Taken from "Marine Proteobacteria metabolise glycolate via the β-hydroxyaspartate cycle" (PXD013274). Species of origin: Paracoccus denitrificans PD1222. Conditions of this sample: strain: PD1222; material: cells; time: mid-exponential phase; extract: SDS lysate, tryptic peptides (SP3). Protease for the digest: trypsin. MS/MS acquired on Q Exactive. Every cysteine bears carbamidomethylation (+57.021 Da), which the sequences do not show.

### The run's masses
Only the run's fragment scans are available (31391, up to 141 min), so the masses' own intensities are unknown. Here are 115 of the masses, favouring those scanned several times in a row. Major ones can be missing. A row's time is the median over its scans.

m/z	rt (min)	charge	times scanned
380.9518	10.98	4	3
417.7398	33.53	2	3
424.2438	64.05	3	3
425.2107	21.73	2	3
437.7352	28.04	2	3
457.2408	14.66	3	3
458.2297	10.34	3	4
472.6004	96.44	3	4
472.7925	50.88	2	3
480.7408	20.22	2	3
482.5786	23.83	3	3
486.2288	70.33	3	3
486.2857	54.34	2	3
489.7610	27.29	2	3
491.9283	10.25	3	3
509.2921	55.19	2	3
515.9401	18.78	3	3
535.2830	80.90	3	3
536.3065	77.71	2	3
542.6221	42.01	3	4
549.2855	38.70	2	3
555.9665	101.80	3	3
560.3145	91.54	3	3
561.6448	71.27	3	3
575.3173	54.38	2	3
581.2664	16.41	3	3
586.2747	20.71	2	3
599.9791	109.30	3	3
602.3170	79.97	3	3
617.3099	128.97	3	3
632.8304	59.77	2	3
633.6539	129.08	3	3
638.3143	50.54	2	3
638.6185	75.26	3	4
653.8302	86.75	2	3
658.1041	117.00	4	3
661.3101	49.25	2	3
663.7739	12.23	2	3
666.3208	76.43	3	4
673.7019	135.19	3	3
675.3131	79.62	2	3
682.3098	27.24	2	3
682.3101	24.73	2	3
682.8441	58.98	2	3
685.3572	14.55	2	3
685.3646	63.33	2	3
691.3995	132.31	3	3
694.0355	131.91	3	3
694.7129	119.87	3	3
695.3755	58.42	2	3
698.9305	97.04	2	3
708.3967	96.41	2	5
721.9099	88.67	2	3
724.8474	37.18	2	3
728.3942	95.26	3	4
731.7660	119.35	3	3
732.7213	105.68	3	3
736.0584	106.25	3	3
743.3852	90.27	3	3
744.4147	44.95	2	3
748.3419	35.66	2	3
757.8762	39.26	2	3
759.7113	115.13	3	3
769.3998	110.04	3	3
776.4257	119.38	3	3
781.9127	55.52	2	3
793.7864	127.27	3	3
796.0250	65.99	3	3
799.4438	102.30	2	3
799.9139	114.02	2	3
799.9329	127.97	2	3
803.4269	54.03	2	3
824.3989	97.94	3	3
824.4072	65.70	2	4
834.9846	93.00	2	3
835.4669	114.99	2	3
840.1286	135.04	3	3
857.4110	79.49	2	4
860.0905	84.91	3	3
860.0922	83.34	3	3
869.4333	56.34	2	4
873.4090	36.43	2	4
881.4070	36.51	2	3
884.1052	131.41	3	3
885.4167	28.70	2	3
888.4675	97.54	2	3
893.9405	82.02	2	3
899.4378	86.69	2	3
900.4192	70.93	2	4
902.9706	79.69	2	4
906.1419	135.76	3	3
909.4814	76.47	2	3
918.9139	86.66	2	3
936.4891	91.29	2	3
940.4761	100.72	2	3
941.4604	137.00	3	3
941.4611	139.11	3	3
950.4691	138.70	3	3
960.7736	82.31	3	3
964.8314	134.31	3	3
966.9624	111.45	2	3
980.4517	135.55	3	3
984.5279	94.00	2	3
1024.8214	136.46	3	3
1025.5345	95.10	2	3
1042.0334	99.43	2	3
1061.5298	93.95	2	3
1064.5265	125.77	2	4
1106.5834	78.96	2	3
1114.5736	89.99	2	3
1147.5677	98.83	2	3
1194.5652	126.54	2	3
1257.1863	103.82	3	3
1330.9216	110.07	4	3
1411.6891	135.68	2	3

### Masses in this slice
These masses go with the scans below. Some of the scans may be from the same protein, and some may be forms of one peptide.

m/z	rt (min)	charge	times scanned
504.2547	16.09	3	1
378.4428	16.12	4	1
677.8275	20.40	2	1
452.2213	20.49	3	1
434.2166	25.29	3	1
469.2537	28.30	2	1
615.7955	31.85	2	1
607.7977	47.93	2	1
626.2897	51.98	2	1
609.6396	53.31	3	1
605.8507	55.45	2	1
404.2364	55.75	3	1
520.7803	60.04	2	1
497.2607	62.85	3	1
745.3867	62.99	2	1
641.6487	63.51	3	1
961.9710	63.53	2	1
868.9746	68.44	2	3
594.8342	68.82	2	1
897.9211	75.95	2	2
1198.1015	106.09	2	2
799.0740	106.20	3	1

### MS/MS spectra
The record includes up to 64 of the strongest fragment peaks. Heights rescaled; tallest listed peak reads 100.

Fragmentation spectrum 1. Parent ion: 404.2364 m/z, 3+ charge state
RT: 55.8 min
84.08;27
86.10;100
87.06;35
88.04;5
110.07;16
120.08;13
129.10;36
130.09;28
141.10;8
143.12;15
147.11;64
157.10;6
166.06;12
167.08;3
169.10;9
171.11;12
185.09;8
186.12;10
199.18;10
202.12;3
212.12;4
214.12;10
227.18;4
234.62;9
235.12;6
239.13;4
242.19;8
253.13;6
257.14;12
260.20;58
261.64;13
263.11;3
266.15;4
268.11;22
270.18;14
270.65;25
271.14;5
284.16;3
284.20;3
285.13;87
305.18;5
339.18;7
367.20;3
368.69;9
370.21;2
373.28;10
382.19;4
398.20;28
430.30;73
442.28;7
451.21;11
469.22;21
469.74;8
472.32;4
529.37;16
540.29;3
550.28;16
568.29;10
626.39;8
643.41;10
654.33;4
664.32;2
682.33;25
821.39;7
Annotation: y1 +K 147.11, y2 +I 260.20, y3 +I 373.28, y4 +G 430.30, y5 +V 529.37, y6 +N 643.41, b2 +FH 285.13, b3 +P 382.19, b4 +S 469.22, b5 +V 568.29, b6 +N 682.33, y1-H2O 129.10, y1-NH3 130.09, y2-H2O 242.19, y6-NH3 626.39, b4-H2O 451.21, b5-H2O 550.28, b6-H2O 664.32, b8-NH3 821.39, a2 257.14, a5 540.29, a6 654.33, int(GI-CO) 143.12, int(VG) 157.10, int(PS-H2O) 167.08, int(GI) 171.11, int(PS) 185.09, int(VN-CO) 186.12, int(II-CO) 199.18, int(VN) 214.12, int(II) 227.18, int(HP) 235.12, int(PSV-H2O) 266.15, int(VGI) 270.18, int(PSV) 284.16, int(GII) 284.20, int(VNVG) 370.21, int(PSVN) 398.20, K-NH3 immonium 84.08, L/I immonium 86.10, N immonium 87.06, H immonium 110.07, F immonium 120.08
Peptide call: FHPSVNVGIIK
Match confidence: 0.99
Close rivals: -
Source protein: Glutamate dehydrogenase (Pden_3872, A1B8U4)

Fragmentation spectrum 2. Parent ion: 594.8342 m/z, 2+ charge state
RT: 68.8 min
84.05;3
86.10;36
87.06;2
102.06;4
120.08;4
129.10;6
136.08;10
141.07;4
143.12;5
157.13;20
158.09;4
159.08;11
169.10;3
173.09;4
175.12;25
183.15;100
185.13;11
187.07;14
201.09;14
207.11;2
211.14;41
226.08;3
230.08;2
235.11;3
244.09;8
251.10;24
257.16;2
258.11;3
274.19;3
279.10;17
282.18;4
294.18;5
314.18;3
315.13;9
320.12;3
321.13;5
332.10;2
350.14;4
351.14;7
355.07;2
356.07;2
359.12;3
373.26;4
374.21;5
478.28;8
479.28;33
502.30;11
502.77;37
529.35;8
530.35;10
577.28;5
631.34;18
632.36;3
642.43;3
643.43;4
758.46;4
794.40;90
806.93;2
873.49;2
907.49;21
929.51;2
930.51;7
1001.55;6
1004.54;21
Annotation: y1 +R 175.12, y2 +V 274.19, y3 +V 373.26, y4 +E 502.30, y5 +E 631.34, y6 +Y 794.40, y7 +I 907.49, y8 +P 1004.54, y8++ 502.77, b2 +LA 185.13, b3 +P 282.18, y1-NH3 158.09, y2-NH3 257.16, a2 157.13, int(AP) 169.10, int(PI-CO) 183.15, int(PI) 211.14, int(PIY) 374.21, E-H2O immonium 84.05, L/I immonium 86.10, E immonium 102.06, Y immonium 136.08
Peptide call: LAPIYEEVVR
Match confidence: 0.99
Close rivals: -
Source protein: Glutamate dehydrogenase (Pden_3872, A1B8U4)

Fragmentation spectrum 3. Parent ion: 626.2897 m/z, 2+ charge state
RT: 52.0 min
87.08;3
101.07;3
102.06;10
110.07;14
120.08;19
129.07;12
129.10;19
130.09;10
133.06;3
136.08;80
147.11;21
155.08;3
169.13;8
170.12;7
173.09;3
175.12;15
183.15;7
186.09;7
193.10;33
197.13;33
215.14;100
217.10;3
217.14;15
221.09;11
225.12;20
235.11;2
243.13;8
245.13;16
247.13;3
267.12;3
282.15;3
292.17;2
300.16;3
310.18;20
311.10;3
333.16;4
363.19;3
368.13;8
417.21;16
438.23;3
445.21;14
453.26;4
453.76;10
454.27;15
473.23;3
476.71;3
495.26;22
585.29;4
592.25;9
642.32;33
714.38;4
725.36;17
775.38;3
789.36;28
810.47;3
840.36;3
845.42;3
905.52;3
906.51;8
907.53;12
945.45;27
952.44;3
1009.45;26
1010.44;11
Annotation: y1 +K 147.11, y2 +Y 310.18, y3 +Q 438.23, y4 +G 495.26, y5 +F 642.32, y6 +M(ox) 789.36, y7++ +Y 476.71, y8 +G 1009.45, b2 +EI 243.13, b3 +G 300.16, y1-H2O 129.10, y1-NH3 130.09, y2-H2O 292.17, y6-CH4SO 725.36, y8-CH4SO 945.45, b2-H2O 225.12, b3-H2O 282.15, b4-H2O 445.21, b5-H2O 592.25, a1 102.06, a2 215.14, int(GQ) 186.09, int(GY-CO) 193.10, int(GY) 221.09, int(YM(ox)) 311.10, int(FGQ) 333.16, int(GYM(ox)) 368.13, Q immonium 101.07, F immonium 120.08, Y immonium 136.08
Peptide call: EIGYM(ox)FGQYK
Match confidence: 0.99
Close rivals: -
Source protein: Glutamate dehydrogenase (Pden_3872, A1B8U4)

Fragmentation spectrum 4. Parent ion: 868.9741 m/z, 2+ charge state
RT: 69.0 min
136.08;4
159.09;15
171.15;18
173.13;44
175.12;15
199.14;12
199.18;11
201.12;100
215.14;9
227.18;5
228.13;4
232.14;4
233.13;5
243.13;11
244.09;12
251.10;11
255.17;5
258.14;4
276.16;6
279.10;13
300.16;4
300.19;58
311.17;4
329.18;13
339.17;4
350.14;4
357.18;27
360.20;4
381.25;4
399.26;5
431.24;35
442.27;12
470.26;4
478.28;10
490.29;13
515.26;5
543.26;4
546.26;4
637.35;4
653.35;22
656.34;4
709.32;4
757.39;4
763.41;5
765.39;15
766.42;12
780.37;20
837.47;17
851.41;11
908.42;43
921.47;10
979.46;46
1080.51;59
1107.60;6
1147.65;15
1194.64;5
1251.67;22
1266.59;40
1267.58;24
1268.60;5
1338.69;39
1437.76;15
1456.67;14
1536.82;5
Annotation: y2 +EK 276.16, y4 +TI 490.29, y5 +Y 653.35, y7 +AI 837.47, y10 +GNV 1107.60, y11 +S 1194.64, y12 +G 1251.67, y13 +S 1338.69, y14 +V 1437.76, y15 +V 1536.82, b2 +TV 201.12, b3 +V 300.19, b4 +V 399.26, y2-H2O 258.14, b4-H2O 381.25, a2 173.13, Y immonium 136.08
Peptide call: TVVVSGSGNVAIYTIEK
Match confidence: 0.99
Close rivals: -
Source protein: Glutamate dehydrogenase (Pden_3872, A1B8U4)
Likely also present: IEGGLWTAGAAYDAGAGR (2+, m/z 868.42): y1 175.12, y2 232.14, b2 243.13, b4 357.18, y4 360.20, y5 431.24, b5 470.26, y6 546.26, b6 656.34, b7 757.39, y8 780.37, y10 908.42, y11 979.46, y12 1080.51, y13 1266.59

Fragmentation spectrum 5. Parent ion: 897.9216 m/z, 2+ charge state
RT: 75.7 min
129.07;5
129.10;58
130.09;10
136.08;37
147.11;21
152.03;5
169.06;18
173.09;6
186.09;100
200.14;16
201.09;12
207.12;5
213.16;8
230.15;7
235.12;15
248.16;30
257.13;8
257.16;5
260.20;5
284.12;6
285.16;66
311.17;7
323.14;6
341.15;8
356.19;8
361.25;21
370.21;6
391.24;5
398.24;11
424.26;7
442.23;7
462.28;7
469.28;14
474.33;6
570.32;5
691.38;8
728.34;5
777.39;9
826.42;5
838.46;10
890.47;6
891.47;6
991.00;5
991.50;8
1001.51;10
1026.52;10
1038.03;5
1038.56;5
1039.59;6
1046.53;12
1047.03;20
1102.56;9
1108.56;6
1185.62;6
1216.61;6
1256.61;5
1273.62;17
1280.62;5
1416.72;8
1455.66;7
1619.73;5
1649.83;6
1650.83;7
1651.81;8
Annotation: y1 +K 147.11, y2 +L 260.20, y3 +M 391.24, y4 +A 462.28, y6 +TQ 691.38, y7 +F 838.46, y8 +Y 1001.51, y9 +T 1102.56, y10 +N 1216.61, y11 +G 1273.62, b2 +EA 201.09, y1-H2O 129.10, y1-NH3 130.09, y11-NH3 1256.61, b3-H2O 284.12, b4-H2O 341.15, a2 173.09, Y immonium 136.08
Peptide call: EATGYGNTYFTQAMLK
Match confidence: 0.99
Close rivals: -
Source protein: Glutamate dehydrogenase (Pden_3872, A1B8U4)

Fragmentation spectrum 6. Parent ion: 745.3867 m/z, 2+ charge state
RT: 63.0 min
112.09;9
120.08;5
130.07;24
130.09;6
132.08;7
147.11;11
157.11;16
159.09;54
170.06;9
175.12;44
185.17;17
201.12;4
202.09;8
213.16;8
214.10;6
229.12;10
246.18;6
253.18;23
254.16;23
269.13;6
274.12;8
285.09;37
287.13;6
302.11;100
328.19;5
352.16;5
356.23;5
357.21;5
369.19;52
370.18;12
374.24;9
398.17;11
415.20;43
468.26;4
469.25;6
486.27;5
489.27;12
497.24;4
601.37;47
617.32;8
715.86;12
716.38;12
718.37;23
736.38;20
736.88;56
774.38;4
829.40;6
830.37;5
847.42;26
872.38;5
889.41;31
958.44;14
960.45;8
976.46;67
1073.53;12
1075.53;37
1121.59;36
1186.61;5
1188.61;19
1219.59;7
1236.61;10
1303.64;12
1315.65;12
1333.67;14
Annotation: y1 +R 175.12, y5 601.37, y9 1121.59, y10 +D 1236.61, y11 +P 1333.67, b2 +RP 254.16, b3 +D 369.19, b6 +YLE 774.38, b7 +D 889.41, b8 +A 960.45, b9 +L 1073.53, b10 +I 1186.61, b11 +E 1315.65, y1-H2O 157.11, y2-NH3 287.13, y10-NH3 1219.59, b3-NH3 352.16, b7-NH3 872.38, parent-H2O++ 736.38, parent-NH3++ 736.88, R-NH3 immonium 112.09
Peptide call: RPDYLEDALIER
Match confidence: 0.99
Close rivals: -
Source protein: Glutamate dehydrogenase (Pden_3872, A1B8U4)

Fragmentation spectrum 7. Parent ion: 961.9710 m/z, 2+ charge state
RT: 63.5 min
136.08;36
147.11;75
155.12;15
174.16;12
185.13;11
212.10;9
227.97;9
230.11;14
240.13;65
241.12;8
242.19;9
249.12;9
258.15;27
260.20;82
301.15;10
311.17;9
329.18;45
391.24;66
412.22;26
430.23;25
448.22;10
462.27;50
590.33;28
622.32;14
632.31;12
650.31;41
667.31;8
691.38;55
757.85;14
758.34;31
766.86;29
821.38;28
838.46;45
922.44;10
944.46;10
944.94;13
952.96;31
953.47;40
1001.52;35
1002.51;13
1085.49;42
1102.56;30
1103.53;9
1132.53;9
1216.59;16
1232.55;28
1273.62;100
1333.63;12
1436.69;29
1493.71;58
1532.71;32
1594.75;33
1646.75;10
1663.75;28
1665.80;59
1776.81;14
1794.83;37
Against scan 5, the neutral mass is about 128.10 Da heavier. The peaks in common include scan 5's y2, y3, y4, y6, y7, y8, y9 and y11. Shifted by that mass: that scan's b2 to 329.18 (b3 here).
Annotation: y1 +K 147.11, y2 +L 260.20, y3 +M 391.24, y4 +A 462.27, y5 +Q 590.33, y6 +T 691.38, y7 +F 838.46, y8 +Y 1001.52, y9 +T 1102.56, y11 +GN 1273.62, y12 +Y 1436.69, y13 +G 1493.71, y14 +T 1594.75, y15 +A 1665.80, y16 +E 1794.83, b2 +KE 258.15, b3 +A 329.18, b4 +T 430.23, b6 +GY 650.31, b8 +GN 821.38, b9 +T 922.44, b10 +Y 1085.49, b11 +F 1232.55, b12++ +T 667.31, b14 +QA 1532.71, b14++ 766.86, b15 +M 1663.75, b16 +L 1776.81, y2-H2O 242.19, b2-H2O 240.13, b2-NH3 241.12, b3-H2O 311.17, b4-H2O 412.22, b6-H2O 632.31, b14-H2O++ 757.85, b14-NH3++ 758.34, a6 622.32, parent-H2O++ 952.96, parent-NH3++ 953.47, int(TQ-H2O) 212.10, int(TQ) 230.11, int(FT) 249.12, int(TQA) 301.15, int(FTQA) 448.22, Y immonium 136.08
Peptide call: KEATGYGNTYFTQAMLK
Match confidence: 0.99
Close rivals: -
Source protein: Glutamate dehydrogenase (Pden_3872, A1B8U4)

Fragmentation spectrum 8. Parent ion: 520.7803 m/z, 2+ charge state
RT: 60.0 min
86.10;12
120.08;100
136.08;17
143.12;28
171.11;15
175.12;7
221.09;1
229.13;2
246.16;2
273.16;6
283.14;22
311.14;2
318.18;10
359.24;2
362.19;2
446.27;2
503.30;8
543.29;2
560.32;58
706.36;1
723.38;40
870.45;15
Annotation: y1 +R 175.12, y2 +A 246.16, y3 +L 359.24, y4 +S 446.27, y5 +G 503.30, y6 +G 560.32, y7 +Y 723.38, y7++ 362.19, y8 +F 870.45, b2 +GL 171.11, b3 +F 318.18, y2-NH3 229.13, y6-NH3 543.29, y7-NH3 706.36, a2 143.12, int(YG) 221.09, int(FY-CO) 283.14, int(FY) 311.14, L/I immonium 86.10, F immonium 120.08, Y immonium 136.08
Peptide call: GLFYGGSLAR
Match confidence: 0.99
Close rivals: -
Source protein: Glutamate dehydrogenase (Pden_3872, A1B8U4)

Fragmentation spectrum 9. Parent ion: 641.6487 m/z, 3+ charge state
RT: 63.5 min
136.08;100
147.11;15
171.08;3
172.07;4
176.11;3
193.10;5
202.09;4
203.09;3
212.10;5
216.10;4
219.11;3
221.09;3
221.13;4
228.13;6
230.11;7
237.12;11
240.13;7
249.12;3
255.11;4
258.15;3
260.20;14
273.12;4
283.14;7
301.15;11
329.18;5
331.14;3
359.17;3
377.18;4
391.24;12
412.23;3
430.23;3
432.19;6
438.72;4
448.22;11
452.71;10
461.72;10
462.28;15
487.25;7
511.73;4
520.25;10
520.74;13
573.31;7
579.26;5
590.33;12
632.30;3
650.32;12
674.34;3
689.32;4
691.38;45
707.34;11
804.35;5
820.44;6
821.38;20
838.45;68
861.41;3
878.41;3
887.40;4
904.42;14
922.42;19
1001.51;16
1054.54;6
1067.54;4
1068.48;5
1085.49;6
The same neutral mass as scan 7, in a different charge state and at about the same time. Shared peaks include that scan's y1, y2, y3, y4, y5, y6, y7 and y8.
Annotation: y1 +K 147.11, y2 +L 260.20, y3 +M 391.24, y4 +A 462.28, y5 +Q 590.33, y6 +T 691.38, y7 +F 838.45, y8 +Y 1001.51, b2 +KE 258.15, b3 +A 329.18, b4 +T 430.23, b5 +G 487.25, b6 +Y 650.32, b7 +G 707.34, b8 +N 821.38, b9 +T 922.42, b9++ 461.72, b10 +Y 1085.49, y5-NH3 573.31, y7-H2O 820.44, b2-H2O 240.13, b6-H2O 632.30, b7-H2O 689.32, b8-NH3 804.35, b9-H2O 904.42, b9-H2O++ 452.71, int(GN) 172.07, int(GY-CO) 193.10, int(AM) 203.09, int(TQ-H2O) 212.10, int(NT) 216.10, int(GY) 221.09, int(FT-CO) 221.13, int(TQ) 230.11, int(FT) 249.12, int(GNT-H2O) 255.11, int(GNT) 273.12, int(TQA) 301.15, int(QAM) 331.14, int(FTQ-H2O) 359.17, int(FTQ) 377.18, int(TQAM) 432.19, int(FTQA) 448.22, Y immonium 136.08
Peptide call: KEATGYGNTYFTQAMLK
Match confidence: 0.99
Close rivals: -
Source protein: Glutamate dehydrogenase (Pden_3872, A1B8U4)

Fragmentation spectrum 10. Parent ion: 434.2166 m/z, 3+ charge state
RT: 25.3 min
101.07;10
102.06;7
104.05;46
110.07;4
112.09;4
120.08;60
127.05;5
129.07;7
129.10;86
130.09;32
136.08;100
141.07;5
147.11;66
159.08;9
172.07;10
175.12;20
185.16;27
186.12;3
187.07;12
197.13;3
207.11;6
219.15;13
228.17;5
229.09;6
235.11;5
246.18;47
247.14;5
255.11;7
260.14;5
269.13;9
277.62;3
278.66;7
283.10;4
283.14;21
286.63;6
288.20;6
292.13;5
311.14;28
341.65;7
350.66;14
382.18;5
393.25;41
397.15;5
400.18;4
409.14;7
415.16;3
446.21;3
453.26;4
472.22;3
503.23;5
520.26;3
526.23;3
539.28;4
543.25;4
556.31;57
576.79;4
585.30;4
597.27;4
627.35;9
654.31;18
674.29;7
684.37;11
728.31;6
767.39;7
Annotation: y1 +K 147.11, y2 +V 246.18, y3 +F 393.25, y3++ 197.13, y4 +Y 556.31, y4++ 278.66, y5 +A 627.35, y6 +G 684.37, y11++ 585.30, b2 +MK 260.14, b4 +GE 446.21, b5 +G 503.23, b7 +NG 674.29, y1-H2O 129.10, y1-NH3 130.09, y2-H2O 228.17, y11-NH3++ 576.79, b8-NH3 728.31, int(GA-CO) 101.07, int(GA) 129.07, int(GE-CO) 159.08, int(GN) 172.07, int(KG) 186.12, int(GE) 187.07, int(AY-CO) 207.11, int(FV-CO) 219.15, int(GNG) 229.09, int(AY) 235.11, int(FV) 247.14, int(YF-CO) 283.14, int(GAY) 292.13, int(YF) 311.14, E immonium 102.06, M immonium 104.05, F immonium 120.08, Y immonium 136.08
Peptide call: MKGEGNGAYFVK
Match confidence: 0.99
Close rivals: -
Source protein: Glutamate dehydrogenase (Pden_3872, A1B8U4)

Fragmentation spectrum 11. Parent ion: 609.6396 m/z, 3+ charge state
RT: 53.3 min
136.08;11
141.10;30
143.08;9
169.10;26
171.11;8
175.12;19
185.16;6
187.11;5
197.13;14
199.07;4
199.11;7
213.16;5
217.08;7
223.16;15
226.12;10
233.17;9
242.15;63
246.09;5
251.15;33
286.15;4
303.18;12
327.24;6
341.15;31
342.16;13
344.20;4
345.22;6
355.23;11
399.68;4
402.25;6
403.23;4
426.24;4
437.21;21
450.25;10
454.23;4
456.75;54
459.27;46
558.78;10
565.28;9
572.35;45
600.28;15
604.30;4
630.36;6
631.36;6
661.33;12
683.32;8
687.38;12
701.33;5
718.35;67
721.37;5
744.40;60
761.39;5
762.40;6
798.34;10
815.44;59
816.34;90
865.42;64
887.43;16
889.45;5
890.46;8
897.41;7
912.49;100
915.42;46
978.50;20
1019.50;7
Annotation: y1 +R 175.12, y3 +GA 303.18, y4 +V 402.25, y5 +G 459.27, y6 +I 572.35, y7 +D 687.38, y7++ 344.20, y8 +G 744.40, y9 +A 815.44, y10 +P 912.49, y10++ 456.75, b2 +HL 251.15, b4 +GE 437.21, b5 +Y 600.28, b6 +T 701.33, b8 +DV 915.42, y3-NH3 286.15, b6-H2O 683.32, b6-H2O++ 342.16, b7-H2O 798.34, b7-H2O++ 399.68, b8-H2O 897.41, a2 223.16, a8 887.43, int(PA-CO) 141.10, int(PA) 169.10, int(LG) 171.11, int(VP) 197.13, int(TD-H2O) 199.07, int(TD) 217.08, int(PAG) 226.12, int(PAGD) 341.15, int(PAGDI) 454.23, Y immonium 136.08
Peptide call: HLGEYTDVPAGDIGVGAR
Match confidence: 0.99
Close rivals: -
Source protein: Glutamate dehydrogenase (Pden_3872, A1B8U4)
Likely also present: AAVLFGGGSDAVR (2+, m/z 610.33): b2 143.08, b3 242.15, y3 345.22, b4 355.23, y6 604.30, y7 661.33, y8 718.35, y9 865.42, y10 978.50

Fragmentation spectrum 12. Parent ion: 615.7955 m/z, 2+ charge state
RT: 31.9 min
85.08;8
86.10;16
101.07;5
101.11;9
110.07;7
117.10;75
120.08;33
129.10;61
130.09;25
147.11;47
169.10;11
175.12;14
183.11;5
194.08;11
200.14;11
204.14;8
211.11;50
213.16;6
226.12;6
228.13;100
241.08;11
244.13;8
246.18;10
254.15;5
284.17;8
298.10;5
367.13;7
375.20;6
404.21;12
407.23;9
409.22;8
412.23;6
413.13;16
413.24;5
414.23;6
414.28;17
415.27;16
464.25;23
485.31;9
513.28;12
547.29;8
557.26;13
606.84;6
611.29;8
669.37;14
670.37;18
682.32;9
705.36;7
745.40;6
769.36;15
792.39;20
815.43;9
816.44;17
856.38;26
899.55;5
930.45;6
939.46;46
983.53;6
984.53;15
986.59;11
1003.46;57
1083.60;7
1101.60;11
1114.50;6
Annotation: y1 +K 147.11, y3 +PY 407.23, y4 +G 464.25, y5 +M(ox) 611.29, y6 +A 682.32, y7 +S 769.36, y8 +S 856.38, y9 +F 1003.46, b2 +VQ 228.13, b3 +F 375.20, y1-H2O 129.10, y1-NH3 130.09, y5-CH4SO 547.29, y7-CH4SO 705.36, y8-CH4SO 792.39, y9-CH4SO 939.46, y10-NH3 1114.50, y10-H2O++ 557.26, b2-NH3 211.11, a2 200.14, Q immonium 101.07, K immonium 101.11, F immonium 120.08
Peptide call: VQFSSAM(ox)GPYK
Match confidence: 0.99
Close rivals: -
Source protein: Glutamate dehydrogenase (Pden_3872, A1B8U4)

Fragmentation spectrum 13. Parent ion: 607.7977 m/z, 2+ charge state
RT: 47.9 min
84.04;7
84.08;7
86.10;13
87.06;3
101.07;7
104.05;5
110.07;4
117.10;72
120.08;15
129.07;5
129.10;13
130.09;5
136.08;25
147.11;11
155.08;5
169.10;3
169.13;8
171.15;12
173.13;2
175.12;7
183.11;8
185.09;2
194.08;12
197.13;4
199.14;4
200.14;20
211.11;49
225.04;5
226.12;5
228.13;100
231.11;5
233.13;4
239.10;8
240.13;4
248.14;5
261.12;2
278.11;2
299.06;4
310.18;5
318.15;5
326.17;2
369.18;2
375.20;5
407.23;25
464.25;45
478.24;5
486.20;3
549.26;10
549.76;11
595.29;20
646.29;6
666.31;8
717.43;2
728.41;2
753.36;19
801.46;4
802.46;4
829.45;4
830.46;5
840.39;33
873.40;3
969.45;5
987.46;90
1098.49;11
Against scan 12, this peptide measures about 16.00 Da lighter. Recurring here: that scan's b2, b3, y1, y3 and y4. Shifted by that mass: that scan's y5 to 595.29, y7 to 753.36, y8 to 840.39, y9 to 987.46.
Annotation: y1 +K 147.11, y2 +Y 310.18, y3 +P 407.23, y4 +G 464.25, y5 +M 595.29, y7 +SA 753.36, y8 +S 840.39, y9 +F 987.46, b2 +VQ 228.13, b3 +F 375.20, y1-H2O 129.10, y1-NH3 130.09, y9-H2O 969.45, y10-NH3 1098.49, b2-NH3 211.11, a2 200.14, int(GP) 155.08, int(PY-CO) 233.13, int(PY) 261.12, int(GPY) 318.15, Q-NH3 immonium 84.04, K-NH3 immonium 84.08, Q immonium 101.07, M immonium 104.05, F immonium 120.08, Y immonium 136.08
Peptide call: VQFSSAMGPYK
Match confidence: 0.99
Close rivals: -
Source protein: Glutamate dehydrogenase (Pden_3872, A1B8U4)

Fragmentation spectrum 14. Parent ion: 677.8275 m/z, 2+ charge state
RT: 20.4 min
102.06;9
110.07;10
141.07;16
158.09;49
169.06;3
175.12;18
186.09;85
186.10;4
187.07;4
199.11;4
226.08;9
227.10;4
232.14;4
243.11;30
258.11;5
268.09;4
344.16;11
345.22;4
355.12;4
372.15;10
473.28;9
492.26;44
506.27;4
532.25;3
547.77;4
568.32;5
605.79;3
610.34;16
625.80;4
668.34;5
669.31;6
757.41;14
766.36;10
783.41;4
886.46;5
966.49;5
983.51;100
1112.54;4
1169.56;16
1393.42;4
Annotation: y1 +R 175.12, y3 +AV 345.22, y4 +Q 473.28, y5 +H 610.34, y6 +F 757.41, y7 +E 886.46, y8 +P 983.51, y8++ 492.26, y9 +E 1112.54, y10 +G 1169.56, b2 +NA 186.09, b3 +G 243.11, b4 +E 372.15, y8-NH3 966.49, y9-H2O++ 547.77, b2-NH3 169.06, b3-NH3 226.08, b4-NH3 355.12, a2 158.09, a4 344.16, int(GE) 187.07, int(EP-CO) 199.11, int(EP) 227.10, int(AGE) 258.11, E immonium 102.06, H immonium 110.07
Peptide call: NAGEPEFHQAVR
Match confidence: 0.99
Close rivals: -
Source protein: Glutamate dehydrogenase (Pden_3872, A1B8U4)

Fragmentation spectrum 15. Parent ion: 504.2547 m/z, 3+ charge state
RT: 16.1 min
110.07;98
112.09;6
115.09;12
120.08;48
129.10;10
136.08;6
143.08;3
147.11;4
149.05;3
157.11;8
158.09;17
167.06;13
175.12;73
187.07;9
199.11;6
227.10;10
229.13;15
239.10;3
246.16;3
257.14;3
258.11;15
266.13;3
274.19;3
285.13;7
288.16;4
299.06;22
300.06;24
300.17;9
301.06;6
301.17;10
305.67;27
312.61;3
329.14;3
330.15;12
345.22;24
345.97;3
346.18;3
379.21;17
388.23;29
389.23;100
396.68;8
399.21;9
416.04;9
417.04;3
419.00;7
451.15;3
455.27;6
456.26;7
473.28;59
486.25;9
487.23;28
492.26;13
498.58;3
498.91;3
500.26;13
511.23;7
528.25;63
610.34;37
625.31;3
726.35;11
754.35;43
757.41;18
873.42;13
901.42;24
Against scan 14, this peptide measures about 156.10 Da heavier. Recurring here: scan 14's y1, y3, y4, y5, y6 and y8++. Shifted by that mass: scan 14's b3 to 399.21 (b4 here), b4 to 528.25 (b5 here).
Annotation: y1 +R 175.12, y2 +V 274.19, y3 +A 345.22, y4 +Q 473.28, y5 +H 610.34, y5++ 305.67, y6 +F 757.41, y6++ 379.21, y8++ +PE 492.26, b4 399.21, b5 +E 528.25, b6 +P 625.31, b7 +E 754.35, b8 +F 901.42, y1-H2O 157.11, y1-NH3 158.09, y4-H2O 455.27, y4-NH3 456.26, b5-NH3 511.23, a5 500.26, a7 726.35, a8 873.42, parent-NH3+++ 498.58, int(GE) 187.07, int(EP-CO) 199.11, int(EP) 227.10, int(FH-CO) 257.14, int(AGE) 258.11, int(HQ) 266.13, int(FH) 285.13, H immonium 110.07, R-NH3 immonium 112.09, F immonium 120.08
Peptide call: RNAGEPEFHQAVR
Match confidence: 0.99
Close rivals: -
Source protein: Glutamate dehydrogenase (Pden_3872, A1B8U4)

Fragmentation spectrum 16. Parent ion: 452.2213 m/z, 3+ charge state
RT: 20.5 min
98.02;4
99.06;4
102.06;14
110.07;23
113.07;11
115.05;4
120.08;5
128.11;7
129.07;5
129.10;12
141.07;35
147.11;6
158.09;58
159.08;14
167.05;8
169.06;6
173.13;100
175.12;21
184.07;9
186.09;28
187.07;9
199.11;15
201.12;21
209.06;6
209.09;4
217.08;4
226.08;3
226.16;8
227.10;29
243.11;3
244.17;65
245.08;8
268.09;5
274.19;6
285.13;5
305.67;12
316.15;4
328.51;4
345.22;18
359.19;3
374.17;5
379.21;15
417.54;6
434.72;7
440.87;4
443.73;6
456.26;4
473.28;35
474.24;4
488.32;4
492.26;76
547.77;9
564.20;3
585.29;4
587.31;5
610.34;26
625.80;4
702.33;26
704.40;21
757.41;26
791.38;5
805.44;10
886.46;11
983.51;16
The same neutral mass as scan 14, in a different charge state and at about the same time. The peaks in common include that scan's y1, y3, y4, y5, y6, y7, y8 and y8++.
Annotation: y1 +R 175.12, y2 +V 274.19, y3 +A 345.22, y4 +Q 473.28, y5 +H 610.34, y5++ 305.67, y6 +F 757.41, y6++ 379.21, y7 +E 886.46, y7++ 443.73, y8 +P 983.51, y8++ 492.26, y10++ +GE 585.29, b2 +NA 186.09, b3 +G 243.11, y4-NH3 456.26, y7-H2O++ 434.72, y9-H2O++ 547.77, b2-NH3 169.06, b3-NH3 226.08, a2 158.09, int(AG) 129.07, int(GE-CO) 159.08, int(GE) 187.07, int(EP-CO) 199.11, int(EP-H2O) 209.09, int(EP) 227.10, int(FH) 285.13, int(PEF) 374.17, E immonium 102.06, H immonium 110.07, F immonium 120.08
Peptide call: NAGEPEFHQAVR
Match confidence: 0.99
Close rivals: -
Source protein: Glutamate dehydrogenase (Pden_3872, A1B8U4)

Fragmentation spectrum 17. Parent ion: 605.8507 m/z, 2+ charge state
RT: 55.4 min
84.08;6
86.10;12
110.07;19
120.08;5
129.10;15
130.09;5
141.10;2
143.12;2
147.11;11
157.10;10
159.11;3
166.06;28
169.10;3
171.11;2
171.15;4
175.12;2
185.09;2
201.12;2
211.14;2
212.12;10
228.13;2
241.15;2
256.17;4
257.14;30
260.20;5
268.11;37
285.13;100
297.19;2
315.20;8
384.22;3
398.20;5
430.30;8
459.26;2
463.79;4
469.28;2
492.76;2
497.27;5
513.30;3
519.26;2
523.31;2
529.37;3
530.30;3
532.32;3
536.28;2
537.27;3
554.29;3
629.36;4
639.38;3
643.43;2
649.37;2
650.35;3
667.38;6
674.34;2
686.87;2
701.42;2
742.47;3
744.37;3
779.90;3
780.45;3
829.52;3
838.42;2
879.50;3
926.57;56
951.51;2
The same neutral mass as scan 1, in a different charge state and at about the same time. The peaks in common include scan 1's b2, y1, y2, y4 and y5.
Annotation: y1 +K 147.11, y2 +I 260.20, y4 +GI 430.30, y5 +V 529.37, y8 +SVN 829.52, y9 +P 926.57, y9++ 463.79, y10++ +H 532.32, b2 +FH 285.13, b8 838.42, b9 +I 951.51, y1-H2O 129.10, y1-NH3 130.09, y10-H2O++ 523.31, a2 257.14, int(GI-CO) 143.12, int(GI) 171.11, int(PS) 185.09, int(NVGI) 384.22, int(PSVN) 398.20, int(PSVNVG) 554.29, K-NH3 immonium 84.08, L/I immonium 86.10, H immonium 110.07, F immonium 120.08
Peptide call: FHPSVNVGIIK
Match confidence: 0.99
Close rivals: -
Source protein: Glutamate dehydrogenase (Pden_3872, A1B8U4)
Likely also present: VGVADSTGTFHIVAGSPAK (3+, m/z 605.32): b2 157.10, b3 256.17, y3 315.20, y5 459.26, y6 530.30, y7 629.36, y9 879.50

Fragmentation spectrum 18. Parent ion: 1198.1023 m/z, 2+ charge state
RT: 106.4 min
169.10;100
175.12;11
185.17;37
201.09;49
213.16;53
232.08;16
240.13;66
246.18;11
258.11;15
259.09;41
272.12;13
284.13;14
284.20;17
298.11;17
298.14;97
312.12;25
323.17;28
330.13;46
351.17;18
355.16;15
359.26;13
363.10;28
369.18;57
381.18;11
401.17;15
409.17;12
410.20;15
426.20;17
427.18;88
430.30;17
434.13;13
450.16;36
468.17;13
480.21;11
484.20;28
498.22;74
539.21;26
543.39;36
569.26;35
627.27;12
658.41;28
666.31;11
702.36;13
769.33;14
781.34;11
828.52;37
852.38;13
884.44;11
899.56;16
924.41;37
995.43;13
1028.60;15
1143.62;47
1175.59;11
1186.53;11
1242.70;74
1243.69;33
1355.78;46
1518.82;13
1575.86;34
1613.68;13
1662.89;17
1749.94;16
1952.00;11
Annotation: y2 +VK 246.18, y3 +L 359.26, y4 +A 430.30, y5 +L 543.39, y6 +D 658.41, y8 +GI 828.52, y9 +A 899.56, y10 +E 1028.60, y11 +D 1143.62, y12 +V 1242.70, y13 +I 1355.78, y15 +GY 1575.86, y16 +S 1662.89, y17 +S 1749.94, y19 +SD 1952.00, b2 +VI 213.16, b3 +A 284.20, a2 185.17, int(EAG) 258.11, int(CSD) 363.10, int(ACSD) 434.13
Peptide call: VIACSDSSGYIVDEAGIDLALVK
Match confidence: 0.99
Close rivals: -
Source protein: Glutamate dehydrogenase (Pden_3872, A1B8U4)

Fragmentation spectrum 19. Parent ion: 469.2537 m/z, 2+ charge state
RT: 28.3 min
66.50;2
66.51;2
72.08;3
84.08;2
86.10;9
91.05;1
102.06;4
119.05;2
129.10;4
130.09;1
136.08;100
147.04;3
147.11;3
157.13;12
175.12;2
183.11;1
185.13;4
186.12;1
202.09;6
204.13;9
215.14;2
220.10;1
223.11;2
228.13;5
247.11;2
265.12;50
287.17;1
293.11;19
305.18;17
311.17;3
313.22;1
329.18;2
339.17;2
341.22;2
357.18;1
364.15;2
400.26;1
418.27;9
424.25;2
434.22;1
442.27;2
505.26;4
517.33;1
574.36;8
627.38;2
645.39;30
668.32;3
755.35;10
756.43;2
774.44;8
Annotation: y1 +K 147.11, y2 +G 204.13, y3 +T 305.18, y4 +L 418.27, y5 +V 517.33, y6 +G 574.36, y7 +A 645.39, y8 +E 774.44, b2 +YE 293.11, b3 +A 364.15, y1-H2O 129.10, y1-NH3 130.09, y2-H2O 186.12, y3-H2O 287.17, y4-H2O 400.26, y7-H2O 627.38, y8-H2O 756.43, a2 265.12, int(LT) 215.14, int(AGV) 228.13, int(AGVL) 341.22, int(EAGV) 357.18, V immonium 72.08, K-NH3 immonium 84.08, L/I immonium 86.10, E immonium 102.06, Y immonium 136.08
Peptide call: YEAGVLTGK
Match confidence: 0.99
Close rivals: -
Source protein: Glutamate dehydrogenase (Pden_3872, A1B8U4)
Likely also present: ALSYAMQR (2+, m/z 470.24): y1 175.12, b2 185.13, y3 434.22, y4 505.26, y5 668.32, y6 755.35

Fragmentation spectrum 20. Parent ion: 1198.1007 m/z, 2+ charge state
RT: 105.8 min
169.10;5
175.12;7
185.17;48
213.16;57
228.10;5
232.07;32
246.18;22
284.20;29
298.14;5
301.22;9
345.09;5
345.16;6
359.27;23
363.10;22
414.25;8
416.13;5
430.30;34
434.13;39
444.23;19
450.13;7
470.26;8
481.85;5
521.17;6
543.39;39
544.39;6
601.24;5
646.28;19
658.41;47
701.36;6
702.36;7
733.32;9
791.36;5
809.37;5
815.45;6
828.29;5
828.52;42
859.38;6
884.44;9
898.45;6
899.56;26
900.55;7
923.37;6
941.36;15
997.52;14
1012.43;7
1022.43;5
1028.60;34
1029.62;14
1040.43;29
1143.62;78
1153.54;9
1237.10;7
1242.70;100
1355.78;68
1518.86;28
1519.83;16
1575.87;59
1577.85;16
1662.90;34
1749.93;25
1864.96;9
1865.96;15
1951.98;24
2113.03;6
The same precursor as scan 18. Shared peaks include that scan's y10, y11, y12, y13, y15, y16, y17 and y19.
Annotation: y2 +VK 246.18, y3 +L 359.27, y4 +A 430.30, y5 +L 543.39, y6 +D 658.41, y8 +GI 828.52, y9 +A 899.56, y10 +E 1028.60, y11 +D 1143.62, y12 +V 1242.70, y13 +I 1355.78, y14 +Y 1518.86, y15 +G 1575.87, y16 +S 1662.90, y17 +S 1749.93, y18 +D 1864.96, y19 +S 1951.98, b2 +VI 213.16, b3 +A 284.20, b4 +C 444.23, b6 +SD 646.28, b7 +S 733.32, b10 +SGY 1040.43, b10-H2O 1022.43, a2 185.17, int(AC) 232.07, int(CSD-H2O) 345.09, int(IAC) 345.16, int(CSD) 363.10, int(ACSD) 434.13, y18 iso1 1865.96
Peptide call: VIACSDSSGYIVDEAGIDLALVK
Match confidence: 0.90
Close rivals: -
Source protein: Glutamate dehydrogenase (Pden_3872, A1B8U4)

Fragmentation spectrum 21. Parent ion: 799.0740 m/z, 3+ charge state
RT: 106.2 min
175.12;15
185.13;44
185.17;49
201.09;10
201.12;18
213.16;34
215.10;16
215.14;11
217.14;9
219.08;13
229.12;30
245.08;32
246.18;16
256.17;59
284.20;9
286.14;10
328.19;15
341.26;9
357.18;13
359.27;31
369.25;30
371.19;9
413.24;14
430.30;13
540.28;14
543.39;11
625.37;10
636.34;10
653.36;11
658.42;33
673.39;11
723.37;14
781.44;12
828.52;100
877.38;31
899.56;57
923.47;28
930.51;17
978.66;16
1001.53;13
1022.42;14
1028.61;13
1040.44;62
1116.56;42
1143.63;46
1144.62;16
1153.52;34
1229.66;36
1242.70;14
Same neutral mass as scan 18, at another charge and at about the same time. The peaks in common include scan 18's y4, y5, y6, y8, y9, y10, y11 and y12.
Annotation: y2 +VK 246.18, y3 +L 359.27, y4 +A 430.30, y5 +L 543.39, y6 +D 658.42, y8 +GI 828.52, y9 +A 899.56, y10 +E 1028.61, y11 +D 1143.63, y12 +V 1242.70, b2 +VI 213.16, b3 +A 284.20, b9 877.38, b10 +Y 1040.44, b11 +I 1153.52, y3-H2O 341.26, b10-H2O 1022.42, a2 185.17, int(IA) 185.13, int(EA) 201.09, int(ID-CO) 201.12, int(VD) 215.10, int(ID) 229.12, int(DE) 245.08, int(GID) 286.14, int(IVD) 328.19, int(AGID) 357.18, int(IDLA) 413.24
Peptide call: VIACSDSSGYIVDEAGIDLALVK
Match confidence: 0.99
Close rivals: -
Source protein: Glutamate dehydrogenase (Pden_3872, A1B8U4)

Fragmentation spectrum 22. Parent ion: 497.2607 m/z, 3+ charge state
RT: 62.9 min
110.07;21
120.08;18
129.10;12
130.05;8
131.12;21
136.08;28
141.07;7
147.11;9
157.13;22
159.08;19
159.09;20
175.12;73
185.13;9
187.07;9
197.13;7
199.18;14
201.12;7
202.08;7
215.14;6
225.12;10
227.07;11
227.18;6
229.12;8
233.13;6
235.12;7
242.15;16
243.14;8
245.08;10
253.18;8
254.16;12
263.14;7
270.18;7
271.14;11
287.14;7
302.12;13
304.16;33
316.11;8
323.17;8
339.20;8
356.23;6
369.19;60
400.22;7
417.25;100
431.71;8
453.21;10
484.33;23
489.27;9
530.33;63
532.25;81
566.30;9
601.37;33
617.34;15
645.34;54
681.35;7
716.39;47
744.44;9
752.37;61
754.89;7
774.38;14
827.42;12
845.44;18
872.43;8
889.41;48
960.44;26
Same neutral mass as scan 6, in a different charge state and at about the same time. The peaks in common include that scan's b2, b3, b6, b7, b8, y1 and y5.
Annotation: y1 +R 175.12, y2 +E 304.16, y3 +I 417.25, y4 +L 530.33, y5 +A 601.37, y6 +D 716.39, y7 +E 845.44, b2 +RP 254.16, b3 +D 369.19, b4 +Y 532.25, b5 +L 645.34, b5++ 323.17, b6 +E 774.38, b7 +D 889.41, b8 +A 960.44, y2-NH3 287.14, y3-NH3 400.22, y7-H2O 827.42, a5 617.34, int(AL-CO) 157.13, int(DA-CO) 159.08, int(AL) 185.13, int(DA) 187.07, int(LI-CO) 199.18, int(LE-CO) 215.14, int(LE-H2O) 225.12, int(ED-H2O) 227.07, int(LI) 227.18, int(LE) 243.14, int(ED) 245.08, int(EDA) 316.11, Y immonium 136.08
Peptide call: RPDYLEDALIER
Match confidence: 0.99
Close rivals: -
Source protein: Glutamate dehydrogenase (Pden_3872, A1B8U4)

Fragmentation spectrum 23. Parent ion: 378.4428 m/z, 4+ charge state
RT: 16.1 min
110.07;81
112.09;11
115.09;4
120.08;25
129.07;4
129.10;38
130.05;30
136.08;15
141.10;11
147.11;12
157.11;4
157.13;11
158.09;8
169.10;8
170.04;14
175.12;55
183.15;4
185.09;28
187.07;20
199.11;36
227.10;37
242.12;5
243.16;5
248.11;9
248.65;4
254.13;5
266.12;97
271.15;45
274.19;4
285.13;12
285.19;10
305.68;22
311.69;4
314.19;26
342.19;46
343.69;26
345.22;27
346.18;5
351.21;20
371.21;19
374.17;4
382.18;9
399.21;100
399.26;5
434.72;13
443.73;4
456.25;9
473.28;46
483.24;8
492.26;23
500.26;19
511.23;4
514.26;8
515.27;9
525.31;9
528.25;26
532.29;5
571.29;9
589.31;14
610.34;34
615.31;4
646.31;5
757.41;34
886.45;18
The same neutral mass as scan 15, in a different charge state and at about the same time. Recurring here: scan 15's y1, y2, y3, y4, y5, y5++, y6 and y8++.
Annotation: y1 +R 175.12, y2 +V 274.19, y3 +A 345.22, y4 +Q 473.28, y5 +H 610.34, y5++ 305.68, y6 +F 757.41, y7 +E 886.45, y7++ 443.73, y8++ +P 492.26, b2 +RN 271.15, b3 +A 342.19, b4 +G 399.21, b5 +E 528.25, y1-H2O 157.11, y1-NH3 158.09, y4-NH3 456.25, y7-H2O++ 434.72, b2-NH3 254.13, b4-NH3 382.18, b5-NH3 511.23, a2 243.16, a3 314.19, a4 371.21, a5 500.26, int(AG) 129.07, int(GE) 187.07, int(EP-CO) 199.11, int(EP) 227.10, int(HQ) 266.12, int(FH) 285.13, int(PEF) 374.17, H immonium 110.07, R-NH3 immonium 112.09, F immonium 120.08
Peptide call: RNAGEPEFHQAVR
Match confidence: 0.99
Close rivals: -
Source protein: Glutamate dehydrogenase (Pden_3872, A1B8U4)

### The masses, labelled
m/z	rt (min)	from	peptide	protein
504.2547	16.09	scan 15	RNAGEPEFHQAVR	Glutamate dehydrogenase (A1B8U4)
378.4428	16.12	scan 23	RNAGEPEFHQAVR	Glutamate dehydrogenase (A1B8U4)
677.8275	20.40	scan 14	NAGEPEFHQAVR	Glutamate dehydrogenase (A1B8U4)
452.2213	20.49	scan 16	NAGEPEFHQAVR	Glutamate dehydrogenase (A1B8U4)
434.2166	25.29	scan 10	MKGEGNGAYFVK	Glutamate dehydrogenase (A1B8U4)
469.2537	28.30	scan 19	YEAGVLTGK	Glutamate dehydrogenase (A1B8U4)
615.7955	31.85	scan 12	VQFSSAM(ox)GPYK	Glutamate dehydrogenase (A1B8U4)
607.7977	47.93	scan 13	VQFSSAMGPYK	Glutamate dehydrogenase (A1B8U4)
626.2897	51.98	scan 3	EIGYM(ox)FGQYK	Glutamate dehydrogenase (A1B8U4)
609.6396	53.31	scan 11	HLGEYTDVPAGDIGVGAR	Glutamate dehydrogenase (A1B8U4)
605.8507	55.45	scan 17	FHPSVNVGIIK	Glutamate dehydrogenase (A1B8U4)
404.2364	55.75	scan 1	FHPSVNVGIIK	Glutamate dehydrogenase (A1B8U4)
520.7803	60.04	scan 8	GLFYGGSLAR	Glutamate dehydrogenase (A1B8U4)
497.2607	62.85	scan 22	RPDYLEDALIER	Glutamate dehydrogenase (A1B8U4)
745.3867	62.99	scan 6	RPDYLEDALIER	Glutamate dehydrogenase (A1B8U4)
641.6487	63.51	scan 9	KEATGYGNTYFTQAMLK	Glutamate dehydrogenase (A1B8U4)
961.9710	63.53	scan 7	KEATGYGNTYFTQAMLK	Glutamate dehydrogenase (A1B8U4)
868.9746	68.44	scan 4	TVVVSGSGNVAIYTIEK	Glutamate dehydrogenase (A1B8U4)
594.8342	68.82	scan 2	LAPIYEEVVR	Glutamate dehydrogenase (A1B8U4)
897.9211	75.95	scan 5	EATGYGNTYFTQAMLK	Glutamate dehydrogenase (A1B8U4)
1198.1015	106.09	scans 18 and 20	VIACSDSSGYIVDEAGIDLALVK	Glutamate dehydrogenase (A1B8U4)
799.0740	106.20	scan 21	VIACSDSSGYIVDEAGIDLALVK	Glutamate dehydrogenase (A1B8U4)

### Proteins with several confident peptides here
- Scans 1, 2, 3, 4, 5, 6, 7, 8, 9, 10, 11, 12, 13, 14, 15, 16, 17, 18, 19, 20, 21, 22 and 23: 15 peptides of Glutamate dehydrogenase (Pden_3872, A1B8U4). These scans cover residues 8-30, 43-54, 83-93, 98-108, 158-185, 191-226, 236-252, 260-282 and 298-309 of its 453 residues.